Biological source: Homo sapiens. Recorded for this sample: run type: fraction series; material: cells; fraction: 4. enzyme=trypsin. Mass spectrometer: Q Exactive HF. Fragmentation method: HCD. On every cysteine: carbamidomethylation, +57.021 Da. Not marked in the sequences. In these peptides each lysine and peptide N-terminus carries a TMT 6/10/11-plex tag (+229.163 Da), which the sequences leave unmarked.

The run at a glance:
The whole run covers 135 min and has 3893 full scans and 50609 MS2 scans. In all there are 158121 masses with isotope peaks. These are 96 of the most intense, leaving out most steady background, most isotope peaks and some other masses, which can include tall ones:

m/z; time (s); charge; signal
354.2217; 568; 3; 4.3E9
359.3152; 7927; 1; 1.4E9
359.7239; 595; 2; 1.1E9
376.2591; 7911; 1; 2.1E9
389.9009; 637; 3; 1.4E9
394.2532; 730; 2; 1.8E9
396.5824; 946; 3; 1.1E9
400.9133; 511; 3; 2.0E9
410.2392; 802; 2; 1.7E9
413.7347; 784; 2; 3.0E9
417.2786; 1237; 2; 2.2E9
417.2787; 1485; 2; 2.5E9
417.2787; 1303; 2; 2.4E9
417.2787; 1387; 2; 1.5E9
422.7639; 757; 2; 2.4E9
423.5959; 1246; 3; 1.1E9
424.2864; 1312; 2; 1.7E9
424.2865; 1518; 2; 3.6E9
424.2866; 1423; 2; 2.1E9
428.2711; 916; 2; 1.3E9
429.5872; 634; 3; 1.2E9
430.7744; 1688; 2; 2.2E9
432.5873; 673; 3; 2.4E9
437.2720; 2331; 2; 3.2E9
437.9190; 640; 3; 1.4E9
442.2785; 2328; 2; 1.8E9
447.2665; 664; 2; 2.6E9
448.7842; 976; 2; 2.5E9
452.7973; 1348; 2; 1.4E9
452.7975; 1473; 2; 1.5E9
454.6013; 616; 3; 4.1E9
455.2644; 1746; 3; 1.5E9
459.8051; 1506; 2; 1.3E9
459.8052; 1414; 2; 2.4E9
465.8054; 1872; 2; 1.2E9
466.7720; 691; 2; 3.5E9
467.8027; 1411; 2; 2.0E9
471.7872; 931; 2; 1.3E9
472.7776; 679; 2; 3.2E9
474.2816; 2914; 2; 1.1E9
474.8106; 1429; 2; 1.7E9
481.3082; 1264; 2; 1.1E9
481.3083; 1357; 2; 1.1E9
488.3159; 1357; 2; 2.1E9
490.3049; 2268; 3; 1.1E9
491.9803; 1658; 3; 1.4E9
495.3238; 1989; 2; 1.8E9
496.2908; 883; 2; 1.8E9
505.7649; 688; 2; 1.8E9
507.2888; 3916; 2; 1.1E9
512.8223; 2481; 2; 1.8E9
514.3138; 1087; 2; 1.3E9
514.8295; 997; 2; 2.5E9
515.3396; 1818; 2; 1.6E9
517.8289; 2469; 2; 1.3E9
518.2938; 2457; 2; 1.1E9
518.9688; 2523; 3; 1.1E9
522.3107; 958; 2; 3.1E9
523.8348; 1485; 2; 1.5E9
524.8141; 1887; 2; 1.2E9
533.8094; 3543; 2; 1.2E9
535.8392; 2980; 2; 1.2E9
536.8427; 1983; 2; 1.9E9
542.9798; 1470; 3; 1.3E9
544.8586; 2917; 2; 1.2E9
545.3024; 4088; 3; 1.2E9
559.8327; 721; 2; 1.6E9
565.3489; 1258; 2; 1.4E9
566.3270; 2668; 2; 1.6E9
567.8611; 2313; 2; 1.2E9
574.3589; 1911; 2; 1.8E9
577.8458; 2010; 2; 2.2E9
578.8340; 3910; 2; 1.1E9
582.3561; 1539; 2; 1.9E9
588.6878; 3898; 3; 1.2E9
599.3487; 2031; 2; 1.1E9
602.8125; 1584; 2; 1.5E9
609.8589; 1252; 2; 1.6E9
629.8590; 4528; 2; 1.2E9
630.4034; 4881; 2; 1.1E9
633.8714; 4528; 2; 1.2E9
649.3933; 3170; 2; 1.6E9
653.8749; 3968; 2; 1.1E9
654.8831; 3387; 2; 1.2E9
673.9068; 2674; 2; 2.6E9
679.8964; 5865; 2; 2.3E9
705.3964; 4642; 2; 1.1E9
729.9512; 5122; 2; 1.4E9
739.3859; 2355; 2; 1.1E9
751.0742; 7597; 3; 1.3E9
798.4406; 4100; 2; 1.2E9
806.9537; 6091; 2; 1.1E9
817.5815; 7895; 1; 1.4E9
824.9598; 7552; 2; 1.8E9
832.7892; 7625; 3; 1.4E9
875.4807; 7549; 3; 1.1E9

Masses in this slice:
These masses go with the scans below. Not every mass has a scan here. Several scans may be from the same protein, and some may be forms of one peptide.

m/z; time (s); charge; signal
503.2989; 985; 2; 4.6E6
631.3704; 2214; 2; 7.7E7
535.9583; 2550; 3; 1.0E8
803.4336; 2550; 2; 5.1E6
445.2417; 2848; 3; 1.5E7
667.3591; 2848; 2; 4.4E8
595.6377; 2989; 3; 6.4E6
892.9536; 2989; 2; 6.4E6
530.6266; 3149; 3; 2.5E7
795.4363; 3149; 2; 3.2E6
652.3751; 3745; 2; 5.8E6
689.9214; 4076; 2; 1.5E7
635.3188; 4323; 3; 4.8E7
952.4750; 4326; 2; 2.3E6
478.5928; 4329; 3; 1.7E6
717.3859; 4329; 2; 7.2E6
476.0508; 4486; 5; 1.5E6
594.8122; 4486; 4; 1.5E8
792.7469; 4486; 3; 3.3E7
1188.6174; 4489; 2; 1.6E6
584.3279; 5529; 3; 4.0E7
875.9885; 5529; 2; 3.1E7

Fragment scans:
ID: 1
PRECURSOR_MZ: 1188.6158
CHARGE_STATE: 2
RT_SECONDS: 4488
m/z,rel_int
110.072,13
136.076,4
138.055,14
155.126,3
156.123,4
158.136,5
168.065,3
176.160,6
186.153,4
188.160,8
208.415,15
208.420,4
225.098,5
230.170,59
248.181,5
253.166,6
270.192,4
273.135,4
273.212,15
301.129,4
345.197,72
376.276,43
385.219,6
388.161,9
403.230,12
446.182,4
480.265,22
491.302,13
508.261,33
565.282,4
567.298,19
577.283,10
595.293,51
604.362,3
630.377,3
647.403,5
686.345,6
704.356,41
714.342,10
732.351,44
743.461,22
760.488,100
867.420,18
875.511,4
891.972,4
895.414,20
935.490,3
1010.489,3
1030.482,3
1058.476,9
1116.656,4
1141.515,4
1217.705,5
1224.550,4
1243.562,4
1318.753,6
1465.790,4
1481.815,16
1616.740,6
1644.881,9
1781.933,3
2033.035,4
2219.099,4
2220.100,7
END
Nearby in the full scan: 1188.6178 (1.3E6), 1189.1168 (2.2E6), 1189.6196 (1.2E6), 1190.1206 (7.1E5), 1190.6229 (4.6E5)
ID: DYSHYYTTIQDLRDK
P(correct): 0.99
Source protein: Keratin, type I cytoskeletal 19 (KRT19, P08727) (or a close relative)
Explained peaks:
- 110.072: H immonium
- 136.076: Y immonium
- 225.098: internal-SH
- 230.170: intact tag
- 270.192: internal-LR
- 273.135: internal-HY-CO
- 301.129: internal-HY
- 345.197: b1
- 376.276: y1
- 385.219: internal-DLR
- 388.161: internal-YSH
- 480.265: a2
- 491.302: y2
- 508.261: b2
- 567.298: a3
- 577.283: b3-H2O
- 595.293: b3
- 630.377: y3-NH3
- 647.403: y3
- 704.356: a4
- 714.342: b4-H2O
- 732.351: b4
- 743.461: y4-NH3
- 760.488: y4
- 867.420: a5
- 875.511: y5
- 895.414: b5
- 1030.482: a6
- 1058.476: b6
- 1116.656: y7
- 1141.515: b7-H2O
- 1217.705: y8
- 1318.753: y9
- 1481.815: y10
- 1616.740: b11
- 1644.881: y11
- 1781.933: y12

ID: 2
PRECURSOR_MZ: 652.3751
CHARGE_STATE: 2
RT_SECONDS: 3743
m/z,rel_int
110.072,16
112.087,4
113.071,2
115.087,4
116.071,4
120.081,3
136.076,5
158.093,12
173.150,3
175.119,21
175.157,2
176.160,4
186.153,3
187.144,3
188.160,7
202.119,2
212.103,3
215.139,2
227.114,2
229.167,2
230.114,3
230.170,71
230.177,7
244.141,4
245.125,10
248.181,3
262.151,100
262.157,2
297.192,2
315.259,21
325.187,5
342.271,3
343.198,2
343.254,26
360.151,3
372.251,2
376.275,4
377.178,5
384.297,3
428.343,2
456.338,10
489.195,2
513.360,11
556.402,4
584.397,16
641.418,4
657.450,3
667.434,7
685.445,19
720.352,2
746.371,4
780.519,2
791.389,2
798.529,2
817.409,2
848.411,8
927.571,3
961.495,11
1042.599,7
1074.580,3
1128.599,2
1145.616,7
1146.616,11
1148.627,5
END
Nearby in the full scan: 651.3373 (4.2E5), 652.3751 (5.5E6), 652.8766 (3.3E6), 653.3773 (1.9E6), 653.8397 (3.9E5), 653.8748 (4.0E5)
ID: ILGATIEN(deam)SR
P(correct): 0.99
Source protein: Keratin, type I cytoskeletal 19 (KRT19, P08727) (or a close relative)
Explained peaks:
- 112.087: R-NH3 immonium
- 158.093: y1-NH3
- 175.119: y1
- 187.144: internal-TI-CO
- 212.103: internal-GAT-H2O
- 215.139: internal-TI
- 230.114: internal-GAT
- 230.170: intact tag
- 244.141: y2-H2O
- 245.125: y2-NH3
- 262.151: y2
- 315.259: a1
- 343.198: internal-LGAT
- 343.254: b1
- 360.151: y3-NH3
- 377.178: y3
- 428.343: a2
- 456.338: b2
- 489.195: y4-NH3
- 513.360: b3
- 556.402: a4
- 584.397: b4
- 657.450: a5
- 667.434: b5-H2O
- 685.445: b5
- 720.352: y6
- 780.519: b6-H2O
- 791.389: y7
- 798.529: b6
- 848.411: y8
- 927.571: b7
- 961.495: y9
- 1042.599: b8

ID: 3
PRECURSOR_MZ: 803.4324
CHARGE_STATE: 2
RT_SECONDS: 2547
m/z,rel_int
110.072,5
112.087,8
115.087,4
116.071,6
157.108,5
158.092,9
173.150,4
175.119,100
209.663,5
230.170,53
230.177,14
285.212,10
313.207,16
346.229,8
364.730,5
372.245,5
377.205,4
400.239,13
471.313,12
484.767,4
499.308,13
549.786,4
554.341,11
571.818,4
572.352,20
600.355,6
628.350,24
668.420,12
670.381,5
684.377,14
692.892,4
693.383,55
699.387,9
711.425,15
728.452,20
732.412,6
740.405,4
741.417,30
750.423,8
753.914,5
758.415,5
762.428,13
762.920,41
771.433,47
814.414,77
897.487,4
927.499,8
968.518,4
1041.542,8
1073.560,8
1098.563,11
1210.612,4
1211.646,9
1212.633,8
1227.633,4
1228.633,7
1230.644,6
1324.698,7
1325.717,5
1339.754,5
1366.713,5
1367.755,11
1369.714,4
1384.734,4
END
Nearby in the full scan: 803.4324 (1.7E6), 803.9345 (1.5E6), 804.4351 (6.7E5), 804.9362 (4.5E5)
ID: M(ox)SVEADINGLRR
P(correct): 0.90
Source protein: Keratin, type I cytoskeletal 19 (KRT19, P08727) (or a close relative)
Explained peaks:
- 112.087: R-NH3 immonium
- 157.108: y1-H2O
- 158.092: y1-NH3
- 175.119: y1
- 230.170: intact tag
- 313.207: y2-H2O
- 364.730: y6++
- 377.205: b1
- 400.239: b2-CH4SO
- 499.308: b3-CH4SO
- 571.818: y10++
- 628.350: b4-CH4SO
- 699.387: b5-CH4SO
- 711.425: y6-NH3
- 728.452: y6
- 771.433: precursor-CH4SO++
- 814.414: b6-CH4SO
- 897.487: y8-NH3
- 927.499: b7-CH4SO
- 1041.542: b8-CH4SO
- 1098.563: b9-CH4SO
- 1211.646: y11-H2O
- 1212.633: y11-NH3
- 1367.755: b11-CH4SO

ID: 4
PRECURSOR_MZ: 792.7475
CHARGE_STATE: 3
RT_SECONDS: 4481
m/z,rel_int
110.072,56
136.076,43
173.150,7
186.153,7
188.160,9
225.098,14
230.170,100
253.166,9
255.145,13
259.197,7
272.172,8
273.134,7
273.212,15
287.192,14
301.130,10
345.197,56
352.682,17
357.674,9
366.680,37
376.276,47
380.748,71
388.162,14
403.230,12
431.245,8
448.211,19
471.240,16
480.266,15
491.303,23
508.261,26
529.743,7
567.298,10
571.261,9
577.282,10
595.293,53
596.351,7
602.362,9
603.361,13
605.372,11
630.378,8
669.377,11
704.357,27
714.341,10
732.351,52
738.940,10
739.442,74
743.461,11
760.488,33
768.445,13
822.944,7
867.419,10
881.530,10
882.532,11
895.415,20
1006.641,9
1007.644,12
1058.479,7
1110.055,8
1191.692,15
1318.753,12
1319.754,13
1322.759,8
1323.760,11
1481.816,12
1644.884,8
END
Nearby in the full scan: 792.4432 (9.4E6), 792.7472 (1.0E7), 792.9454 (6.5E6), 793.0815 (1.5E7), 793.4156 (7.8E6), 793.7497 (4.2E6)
Same neutral mass as scan 1, at another charge and at about the same time. Shared peaks include that scan's b5, b6, y1, y2, y4, y9, y10 and y11.
ID: DYSHYYTTIQDLRDK
P(correct): 0.99
Source protein: Keratin, type I cytoskeletal 19 (KRT19, P08727) (or a close relative)
Explained peaks:
- 110.072: H immonium
- 136.076: Y immonium
- 225.098: internal-SH
- 230.170: intact tag
- 273.134: internal-HY-CO
- 301.130: internal-HY
- 345.197: b1
- 357.674: b4-H2O++
- 366.680: b4++
- 376.276: y1
- 380.748: y4++
- 388.162: internal-YSH
- 448.211: b5++
- 480.266: a2
- 491.303: y2
- 508.261: b2
- 529.743: b6++
- 567.298: a3
- 571.261: b7-H2O++
- 577.282: b3-H2O
- 595.293: b3
- 630.378: y3-NH3
- 704.357: a4
- 714.341: b4-H2O
- 732.351: b4
- 743.461: y4-NH3
- 760.488: y4
- 822.944: y11++
- 867.419: a5
- 895.415: b5
- 1058.479: b6
- 1318.753: y9
- 1319.754: y9 iso1
- 1481.816: y10
- 1644.884: y11

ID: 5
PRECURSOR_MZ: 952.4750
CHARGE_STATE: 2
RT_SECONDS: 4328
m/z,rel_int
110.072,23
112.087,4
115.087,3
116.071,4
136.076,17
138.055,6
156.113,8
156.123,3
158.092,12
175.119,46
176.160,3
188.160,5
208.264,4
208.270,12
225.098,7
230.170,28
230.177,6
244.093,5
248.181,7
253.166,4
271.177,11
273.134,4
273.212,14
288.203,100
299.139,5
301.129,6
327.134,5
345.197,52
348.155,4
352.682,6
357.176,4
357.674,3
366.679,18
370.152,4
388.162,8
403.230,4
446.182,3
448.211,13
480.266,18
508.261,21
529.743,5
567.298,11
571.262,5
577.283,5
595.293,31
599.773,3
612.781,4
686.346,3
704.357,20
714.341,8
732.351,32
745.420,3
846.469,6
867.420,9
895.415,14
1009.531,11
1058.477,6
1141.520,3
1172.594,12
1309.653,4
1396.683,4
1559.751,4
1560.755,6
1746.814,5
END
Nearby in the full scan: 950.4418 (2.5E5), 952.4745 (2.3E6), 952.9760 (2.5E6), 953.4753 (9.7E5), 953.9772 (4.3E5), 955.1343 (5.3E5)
Against scan 1, the neutral mass is about 472.28 Da lighter. Shared peaks include scan 1's b1, b2, b3, b4, b5 and b6. Shifted by that mass: that scan's y3 to 175.119 (y1 here), y4 to 288.203 (y2 here), y5 to 403.230 (y3 here), y8 to 745.420 (y6 here), y9 to 846.469 (y7 here).
ID: DYSHYYTTIQDLR
P(correct): 0.99
Source protein: Keratin, type I cytoskeletal 19 (KRT19, P08727) (or a close relative)
Explained peaks:
- 110.072: H immonium
- 112.087: R-NH3 immonium
- 136.076: Y immonium
- 158.092: y1-NH3
- 175.119: y1
- 225.098: internal-SH
- 230.170: intact tag
- 244.093: internal-QD
- 271.177: y2-NH3
- 273.134: internal-HY-CO
- 288.203: y2
- 299.139: internal-YY-CO
- 301.129: internal-HY
- 327.134: internal-YY
- 345.197: b1
- 357.176: internal-IQD
- 370.152: internal-YSH-H2O
- 388.162: internal-YSH
- 403.230: y3
- 480.266: a2
- 508.261: b2
- 529.743: b6++
- 567.298: a3
- 571.262: b7-H2O++
- 577.283: b3-H2O
- 595.293: b3
- 704.357: a4
- 714.341: b4-H2O
- 732.351: b4
- 745.420: y6
- 846.469: y7
- 867.420: a5
- 895.415: b5
- 1009.531: y8
- 1058.477: b6
- 1141.520: b7-H2O
- 1172.594: y9
- 1309.653: y10
- 1396.683: y11
- 1559.751: y12
- 1560.755: y12 iso1

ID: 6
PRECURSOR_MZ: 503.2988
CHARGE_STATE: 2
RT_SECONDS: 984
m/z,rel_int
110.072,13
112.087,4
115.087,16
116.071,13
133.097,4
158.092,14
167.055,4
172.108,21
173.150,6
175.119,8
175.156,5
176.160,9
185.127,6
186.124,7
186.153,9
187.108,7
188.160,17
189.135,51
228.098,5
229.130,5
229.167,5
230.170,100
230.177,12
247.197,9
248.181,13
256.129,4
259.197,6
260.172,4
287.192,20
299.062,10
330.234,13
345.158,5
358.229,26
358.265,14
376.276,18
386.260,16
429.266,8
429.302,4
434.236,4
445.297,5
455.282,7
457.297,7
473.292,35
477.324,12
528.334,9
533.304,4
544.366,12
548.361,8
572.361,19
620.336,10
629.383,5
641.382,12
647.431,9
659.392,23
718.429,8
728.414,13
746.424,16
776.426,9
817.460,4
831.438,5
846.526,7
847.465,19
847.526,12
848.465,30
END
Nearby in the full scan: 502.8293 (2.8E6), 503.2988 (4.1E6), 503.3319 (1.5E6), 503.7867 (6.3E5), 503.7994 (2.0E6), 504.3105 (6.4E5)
ID: GVSVSSAR(me)
P(correct): 0.90
Source protein: Keratin, type I cytoskeletal 19 (KRT19, P08727) (or a close relative)
Explained peaks:
- 172.108: y1-NH3
- 189.135: y1
- 230.170: intact tag
- 259.197: a1
- 260.172: y2
- 287.192: b1
- 358.265: a2
- 386.260: b2
- 434.236: y4
- 445.297: a3
- 455.282: b3-H2O
- 473.292: b3
- 533.304: y5
- 544.366: a4
- 572.361: b4
- 620.336: y6
- 641.382: b5-H2O
- 659.392: b5
- 718.429: a6
- 728.414: b6-H2O
- 746.424: b6
- 817.460: b7

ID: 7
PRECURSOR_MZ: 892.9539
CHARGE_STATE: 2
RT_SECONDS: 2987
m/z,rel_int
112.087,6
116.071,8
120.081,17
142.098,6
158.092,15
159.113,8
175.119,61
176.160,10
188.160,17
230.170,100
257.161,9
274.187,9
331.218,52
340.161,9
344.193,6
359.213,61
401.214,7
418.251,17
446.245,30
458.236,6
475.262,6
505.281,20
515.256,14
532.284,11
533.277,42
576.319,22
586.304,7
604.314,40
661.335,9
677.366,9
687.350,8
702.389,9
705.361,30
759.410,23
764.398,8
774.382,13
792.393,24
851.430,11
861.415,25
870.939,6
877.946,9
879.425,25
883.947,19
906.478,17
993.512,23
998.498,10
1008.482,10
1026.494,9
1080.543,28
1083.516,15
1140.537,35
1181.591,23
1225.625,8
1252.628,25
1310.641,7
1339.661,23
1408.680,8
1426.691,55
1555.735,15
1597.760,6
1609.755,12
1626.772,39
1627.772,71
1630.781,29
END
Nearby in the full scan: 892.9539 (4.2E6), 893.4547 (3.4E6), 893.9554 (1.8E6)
ID: Q(deam)SSATSSFGGLGGGSVR
P(correct): 0.99
Source protein: Keratin, type I cytoskeletal 19 (KRT19, P08727) (or a close relative)
Explained peaks:
- 112.087: R-NH3 immonium
- 120.081: F immonium
- 158.092: y1-NH3
- 175.119: y1
- 230.170: intact tag
- 257.161: y2-NH3
- 274.187: y2
- 331.218: a1
- 344.193: y3-NH3
- 359.213: b1
- 401.214: y4-NH3
- 418.251: a2
- 446.245: b2
- 458.236: y5-NH3
- 475.262: y5
- 505.281: a3
- 532.284: y6
- 533.277: b3
- 576.319: a4
- 586.304: b4-H2O
- 604.314: b4
- 677.366: a5
- 687.350: b5-H2O
- 702.389: y8
- 705.361: b5
- 759.410: y9
- 764.398: a6
- 774.382: b6-H2O
- 792.393: b6
- 851.430: a7
- 861.415: b7-H2O
- 879.425: b7
- 883.947: precursor-H2O++
- 906.478: y10
- 993.512: y11
- 998.498: a8
- 1008.482: b8-H2O
- 1026.494: b8
- 1080.543: y12
- 1083.516: b9
- 1140.537: b10
- 1181.591: y13
- 1252.628: y14
- 1310.641: b12
- 1339.661: y15
- 1408.680: y16-H2O
- 1426.691: y16

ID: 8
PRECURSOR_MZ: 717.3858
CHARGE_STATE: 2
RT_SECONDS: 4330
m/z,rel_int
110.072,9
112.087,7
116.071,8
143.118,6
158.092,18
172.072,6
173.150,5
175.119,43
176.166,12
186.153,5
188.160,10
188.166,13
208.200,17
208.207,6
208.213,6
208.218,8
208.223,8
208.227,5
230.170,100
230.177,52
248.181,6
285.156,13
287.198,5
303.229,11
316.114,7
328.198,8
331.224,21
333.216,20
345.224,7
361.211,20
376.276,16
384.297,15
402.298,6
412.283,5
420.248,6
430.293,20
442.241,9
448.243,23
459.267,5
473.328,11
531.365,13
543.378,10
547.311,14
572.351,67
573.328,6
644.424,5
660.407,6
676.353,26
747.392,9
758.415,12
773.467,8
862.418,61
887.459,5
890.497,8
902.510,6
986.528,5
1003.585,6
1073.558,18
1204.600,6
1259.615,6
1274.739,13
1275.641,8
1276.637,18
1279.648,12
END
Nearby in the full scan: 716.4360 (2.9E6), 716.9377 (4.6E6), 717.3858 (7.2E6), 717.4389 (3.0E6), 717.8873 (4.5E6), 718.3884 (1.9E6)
ID: MSVEADINGLR
P(correct): 0.99
Source protein: Keratin, type I cytoskeletal 19 (KRT19, P08727) (or a close relative)
Explained peaks:
- 112.087: R-NH3 immonium
- 158.092: y1-NH3
- 172.072: internal-NG
- 175.119: y1
- 230.170: intact tag
- 285.156: internal-ING
- 316.114: internal-EAD
- 328.198: y3-NH3
- 333.216: a1
- 345.224: y3
- 361.211: b1
- 420.248: a2
- 442.241: y4-NH3
- 448.243: b2
- 459.267: y4
- 547.311: b3
- 572.351: y5
- 676.353: b4
- 747.392: b5
- 758.415: y7
- 862.418: b6
- 887.459: y8
- 986.528: y9
- 1073.558: y10

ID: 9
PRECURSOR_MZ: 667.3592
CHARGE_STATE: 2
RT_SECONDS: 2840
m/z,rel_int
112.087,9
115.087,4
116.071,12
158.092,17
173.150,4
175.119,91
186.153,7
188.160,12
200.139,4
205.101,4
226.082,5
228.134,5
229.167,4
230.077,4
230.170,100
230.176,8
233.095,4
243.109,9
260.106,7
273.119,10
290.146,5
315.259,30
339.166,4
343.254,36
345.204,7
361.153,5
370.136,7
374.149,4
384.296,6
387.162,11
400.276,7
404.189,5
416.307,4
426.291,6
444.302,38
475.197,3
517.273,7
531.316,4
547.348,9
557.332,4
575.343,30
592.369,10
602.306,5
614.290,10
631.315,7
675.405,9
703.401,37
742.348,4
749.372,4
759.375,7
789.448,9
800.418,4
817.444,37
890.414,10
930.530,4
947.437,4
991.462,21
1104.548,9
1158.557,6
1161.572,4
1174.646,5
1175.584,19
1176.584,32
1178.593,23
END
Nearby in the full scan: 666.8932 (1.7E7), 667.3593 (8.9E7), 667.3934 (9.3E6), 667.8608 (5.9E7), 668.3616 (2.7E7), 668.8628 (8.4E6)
ID: LTMQNLNDR
P(correct): 0.65
Close rivals: ITMQNLNDR, probability 0.35
Source protein: Keratin, type I cytoskeletal 19 (KRT19, P08727) (or a close relative)
Explained peaks (first sequence):
- 112.087: R-NH3 immonium
- 158.092: y1-NH3
- 175.119: y1
- 200.139: internal-NL-CO
- 205.101: internal-TM-CO
- 228.134: internal-NL
- 230.077: internal-ND
- 230.170: intact tag
- 233.095: internal-TM
- 243.109: internal-QN
- 260.106: internal-MQ
- 273.119: y2-NH3
- 290.146: y2
- 315.259: a1
- 343.254: b1
- 361.153: internal-TMQ
- 374.149: internal-MQN
- 387.162: y3-NH3
- 404.189: y3
- 416.307: a2
- 426.291: b2-H2O
- 444.302: b2
- 475.197: internal-TMQN
- 517.273: y4
- 547.348: a3
- 557.332: b3-H2O
- 575.343: b3
- 614.290: y5-NH3
- 631.315: y5
- 675.405: a4
- 703.401: b4
- 742.348: y6-NH3
- 759.375: y6
- 789.448: a5
- 800.418: b5-NH3
- 817.444: b5
- 890.414: y7
- 930.530: b6
- 991.462: y8

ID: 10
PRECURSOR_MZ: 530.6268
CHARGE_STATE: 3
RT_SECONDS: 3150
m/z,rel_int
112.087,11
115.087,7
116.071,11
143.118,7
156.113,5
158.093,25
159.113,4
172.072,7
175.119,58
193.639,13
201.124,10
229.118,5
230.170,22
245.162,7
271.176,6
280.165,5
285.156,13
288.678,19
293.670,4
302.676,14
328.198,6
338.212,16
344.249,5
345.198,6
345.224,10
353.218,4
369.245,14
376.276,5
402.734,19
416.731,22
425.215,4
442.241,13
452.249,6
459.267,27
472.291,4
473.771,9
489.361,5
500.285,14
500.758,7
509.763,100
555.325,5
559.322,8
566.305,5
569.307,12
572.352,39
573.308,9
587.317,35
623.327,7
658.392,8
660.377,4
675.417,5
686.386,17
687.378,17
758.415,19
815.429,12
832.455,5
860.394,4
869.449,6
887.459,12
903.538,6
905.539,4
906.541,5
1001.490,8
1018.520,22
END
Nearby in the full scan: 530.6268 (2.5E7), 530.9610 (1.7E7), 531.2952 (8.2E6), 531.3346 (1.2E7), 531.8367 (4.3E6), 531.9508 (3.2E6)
Against scan 8, the neutral mass is about 156.10 Da heavier. Shared peaks include that scan's y1, y3, y4, y5, y7 and y8. Moved by the same mass: that scan's b4 to 832.455 (b5 here), b6 to 1018.520 (b7 here).
ID: RMSVEADINGLR
P(correct): 0.99
Source protein: Keratin, type I cytoskeletal 19 (KRT19, P08727) (or a close relative)
Explained peaks:
- 112.087: R-NH3 immonium
- 158.093: y1-NH3
- 172.072: internal-NG
- 175.119: y1
- 193.639: b1++
- 201.124: internal-VE-CO
- 229.118: internal-VE
- 230.170: intact tag
- 271.176: y2-NH3
- 285.156: internal-ING
- 293.670: b3-H2O++
- 302.676: b3++
- 328.198: y3-NH3
- 345.224: y3
- 416.731: b5++
- 442.241: y4-NH3
- 452.249: b6++
- 459.267: y4
- 500.285: b2-NH3
- 500.758: b7-H2O++
- 509.763: b7++
- 555.325: y5-NH3
- 566.305: b8++
- 572.352: y5
- 587.317: b3-NH3
- 623.327: b9++
- 686.386: b4-NH3
- 687.378: y6
- 758.415: y7
- 815.429: b5-NH3
- 832.455: b5
- 869.449: y8-H2O
- 887.459: y8
- 1001.490: b7-NH3
- 1018.520: b7

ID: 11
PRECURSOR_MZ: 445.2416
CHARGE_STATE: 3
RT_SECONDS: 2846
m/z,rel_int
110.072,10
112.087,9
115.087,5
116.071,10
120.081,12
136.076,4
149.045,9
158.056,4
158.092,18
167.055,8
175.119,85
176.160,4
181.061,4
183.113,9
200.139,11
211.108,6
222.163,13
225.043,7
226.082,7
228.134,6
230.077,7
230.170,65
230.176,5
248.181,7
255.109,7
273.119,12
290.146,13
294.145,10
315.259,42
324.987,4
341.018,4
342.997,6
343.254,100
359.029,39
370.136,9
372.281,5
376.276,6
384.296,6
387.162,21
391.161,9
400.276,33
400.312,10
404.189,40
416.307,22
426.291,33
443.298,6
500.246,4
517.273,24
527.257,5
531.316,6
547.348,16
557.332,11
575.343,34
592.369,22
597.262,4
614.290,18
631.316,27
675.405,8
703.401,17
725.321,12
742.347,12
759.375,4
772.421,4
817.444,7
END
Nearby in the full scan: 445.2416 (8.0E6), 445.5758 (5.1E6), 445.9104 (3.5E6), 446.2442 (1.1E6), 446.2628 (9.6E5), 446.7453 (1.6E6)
ID: LTMQNLNDR
P(correct): 0.65
Close rivals: ITMQNLNDR, probability 0.35
Source protein: Keratin, type I cytoskeletal 19 (KRT19, P08727) (or a close relative)
Explained peaks (first sequence):
- 112.087: R-NH3 immonium
- 158.092: y1-NH3
- 175.119: y1
- 200.139: internal-NL-CO
- 228.134: internal-NL
- 230.077: internal-ND
- 230.170: intact tag
- 273.119: y2-NH3
- 290.146: y2
- 315.259: a1
- 343.254: b1
- 387.162: y3-NH3
- 404.189: y3
- 416.307: a2
- 426.291: b2-H2O
- 500.246: y4-NH3
- 517.273: y4
- 547.348: a3
- 557.332: b3-H2O
- 575.343: b3
- 614.290: y5-NH3
- 631.316: y5
- 675.405: a4
- 703.401: b4
- 742.347: y6-NH3
- 759.375: y6
- 817.444: b5

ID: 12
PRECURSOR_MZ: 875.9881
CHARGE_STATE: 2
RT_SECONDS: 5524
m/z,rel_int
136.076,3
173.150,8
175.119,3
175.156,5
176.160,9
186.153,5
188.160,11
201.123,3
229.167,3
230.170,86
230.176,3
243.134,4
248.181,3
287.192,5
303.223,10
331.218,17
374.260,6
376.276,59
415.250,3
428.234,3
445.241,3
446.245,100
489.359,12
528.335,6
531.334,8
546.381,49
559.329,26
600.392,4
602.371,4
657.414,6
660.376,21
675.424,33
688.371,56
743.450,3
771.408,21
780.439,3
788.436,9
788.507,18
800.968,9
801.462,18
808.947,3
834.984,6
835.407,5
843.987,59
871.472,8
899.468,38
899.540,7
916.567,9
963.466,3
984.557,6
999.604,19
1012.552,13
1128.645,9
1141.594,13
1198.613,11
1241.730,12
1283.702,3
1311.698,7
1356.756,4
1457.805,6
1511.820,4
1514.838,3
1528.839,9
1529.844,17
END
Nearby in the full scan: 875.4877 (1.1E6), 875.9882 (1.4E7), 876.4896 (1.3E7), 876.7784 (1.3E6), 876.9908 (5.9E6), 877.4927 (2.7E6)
ID: TDLEM(ox)QIEGLK
P(correct): 0.99
Source protein: Keratin, type I cytoskeletal 19 (KRT19, P08727) (or a close relative)
Explained peaks:
- 230.170: intact tag
- 243.134: internal-LE
- 303.223: a1
- 331.218: b1
- 376.276: y1
- 428.234: b2-H2O
- 446.245: b2
- 489.359: y2
- 531.334: a3
- 546.381: y3
- 559.329: b3
- 657.414: y4-H2O
- 660.376: a4
- 675.424: y4
- 688.371: b4
- 771.408: b5-CH4SO
- 788.507: y5
- 835.407: b5
- 843.987: precursor-CH4SO++
- 899.468: b6-CH4SO
- 899.540: y6-NH3
- 916.567: y6
- 963.466: b6
- 999.604: y7-CH4SO
- 1012.552: b7-CH4SO
- 1128.645: y8-CH4SO
- 1141.594: b8-CH4SO
- 1198.613: b9-CH4SO
- 1241.730: y9-CH4SO
- 1311.698: b10-CH4SO
- 1356.756: y10-CH4SO

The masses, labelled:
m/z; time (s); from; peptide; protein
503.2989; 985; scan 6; GVSVSSAR(me); KRT19 (or a close relative)
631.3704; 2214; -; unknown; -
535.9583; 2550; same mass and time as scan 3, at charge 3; M(ox)SVEADINGLRR; KRT19 (or a close relative)
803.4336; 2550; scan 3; M(ox)SVEADINGLRR; KRT19 (or a close relative)
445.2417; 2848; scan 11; LTMQNLNDR (I or L uncertain); KRT19 (or a close relative)
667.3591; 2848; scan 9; LTMQNLNDR (I or L uncertain); KRT19 (or a close relative)
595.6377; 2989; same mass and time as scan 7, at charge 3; Q(deam)SSATSSFGGLGGGSVR; KRT19 (or a close relative)
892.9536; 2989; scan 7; Q(deam)SSATSSFGGLGGGSVR; KRT19 (or a close relative)
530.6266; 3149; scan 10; RMSVEADINGLR; KRT19 (or a close relative)
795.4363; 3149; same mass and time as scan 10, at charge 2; RMSVEADINGLR; KRT19 (or a close relative)
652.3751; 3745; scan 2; ILGATIEN(deam)SR; KRT19 (or a close relative)
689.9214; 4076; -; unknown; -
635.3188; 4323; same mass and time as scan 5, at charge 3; DYSHYYTTIQDLR; KRT19 (or a close relative)
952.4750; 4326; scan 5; DYSHYYTTIQDLR; KRT19 (or a close relative)
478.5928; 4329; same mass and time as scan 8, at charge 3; MSVEADINGLR; KRT19 (or a close relative)
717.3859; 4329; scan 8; MSVEADINGLR; KRT19 (or a close relative)
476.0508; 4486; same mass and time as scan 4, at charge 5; DYSHYYTTIQDLRDK; KRT19 (or a close relative)
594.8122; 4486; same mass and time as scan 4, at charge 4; DYSHYYTTIQDLRDK; KRT19 (or a close relative)
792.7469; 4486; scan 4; DYSHYYTTIQDLRDK; KRT19 (or a close relative)
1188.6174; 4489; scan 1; DYSHYYTTIQDLRDK; KRT19 (or a close relative)
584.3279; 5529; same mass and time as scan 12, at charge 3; TDLEM(ox)QIEGLK; KRT19 (or a close relative)
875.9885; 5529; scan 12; TDLEM(ox)QIEGLK; KRT19 (or a close relative)

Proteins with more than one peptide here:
- Scans 1, 2, 3, 4, 5, 6, 7, 8, 9, 10, 11 and 12: 10 peptides of Keratin, type I cytoskeletal 19 (KRT19, P08727). These scans cover residues 8-24, 44-51, 82-90, 126-150, 176-188 and 198-208 of its 400 residues. 5 of the peptides could also come from a close relative.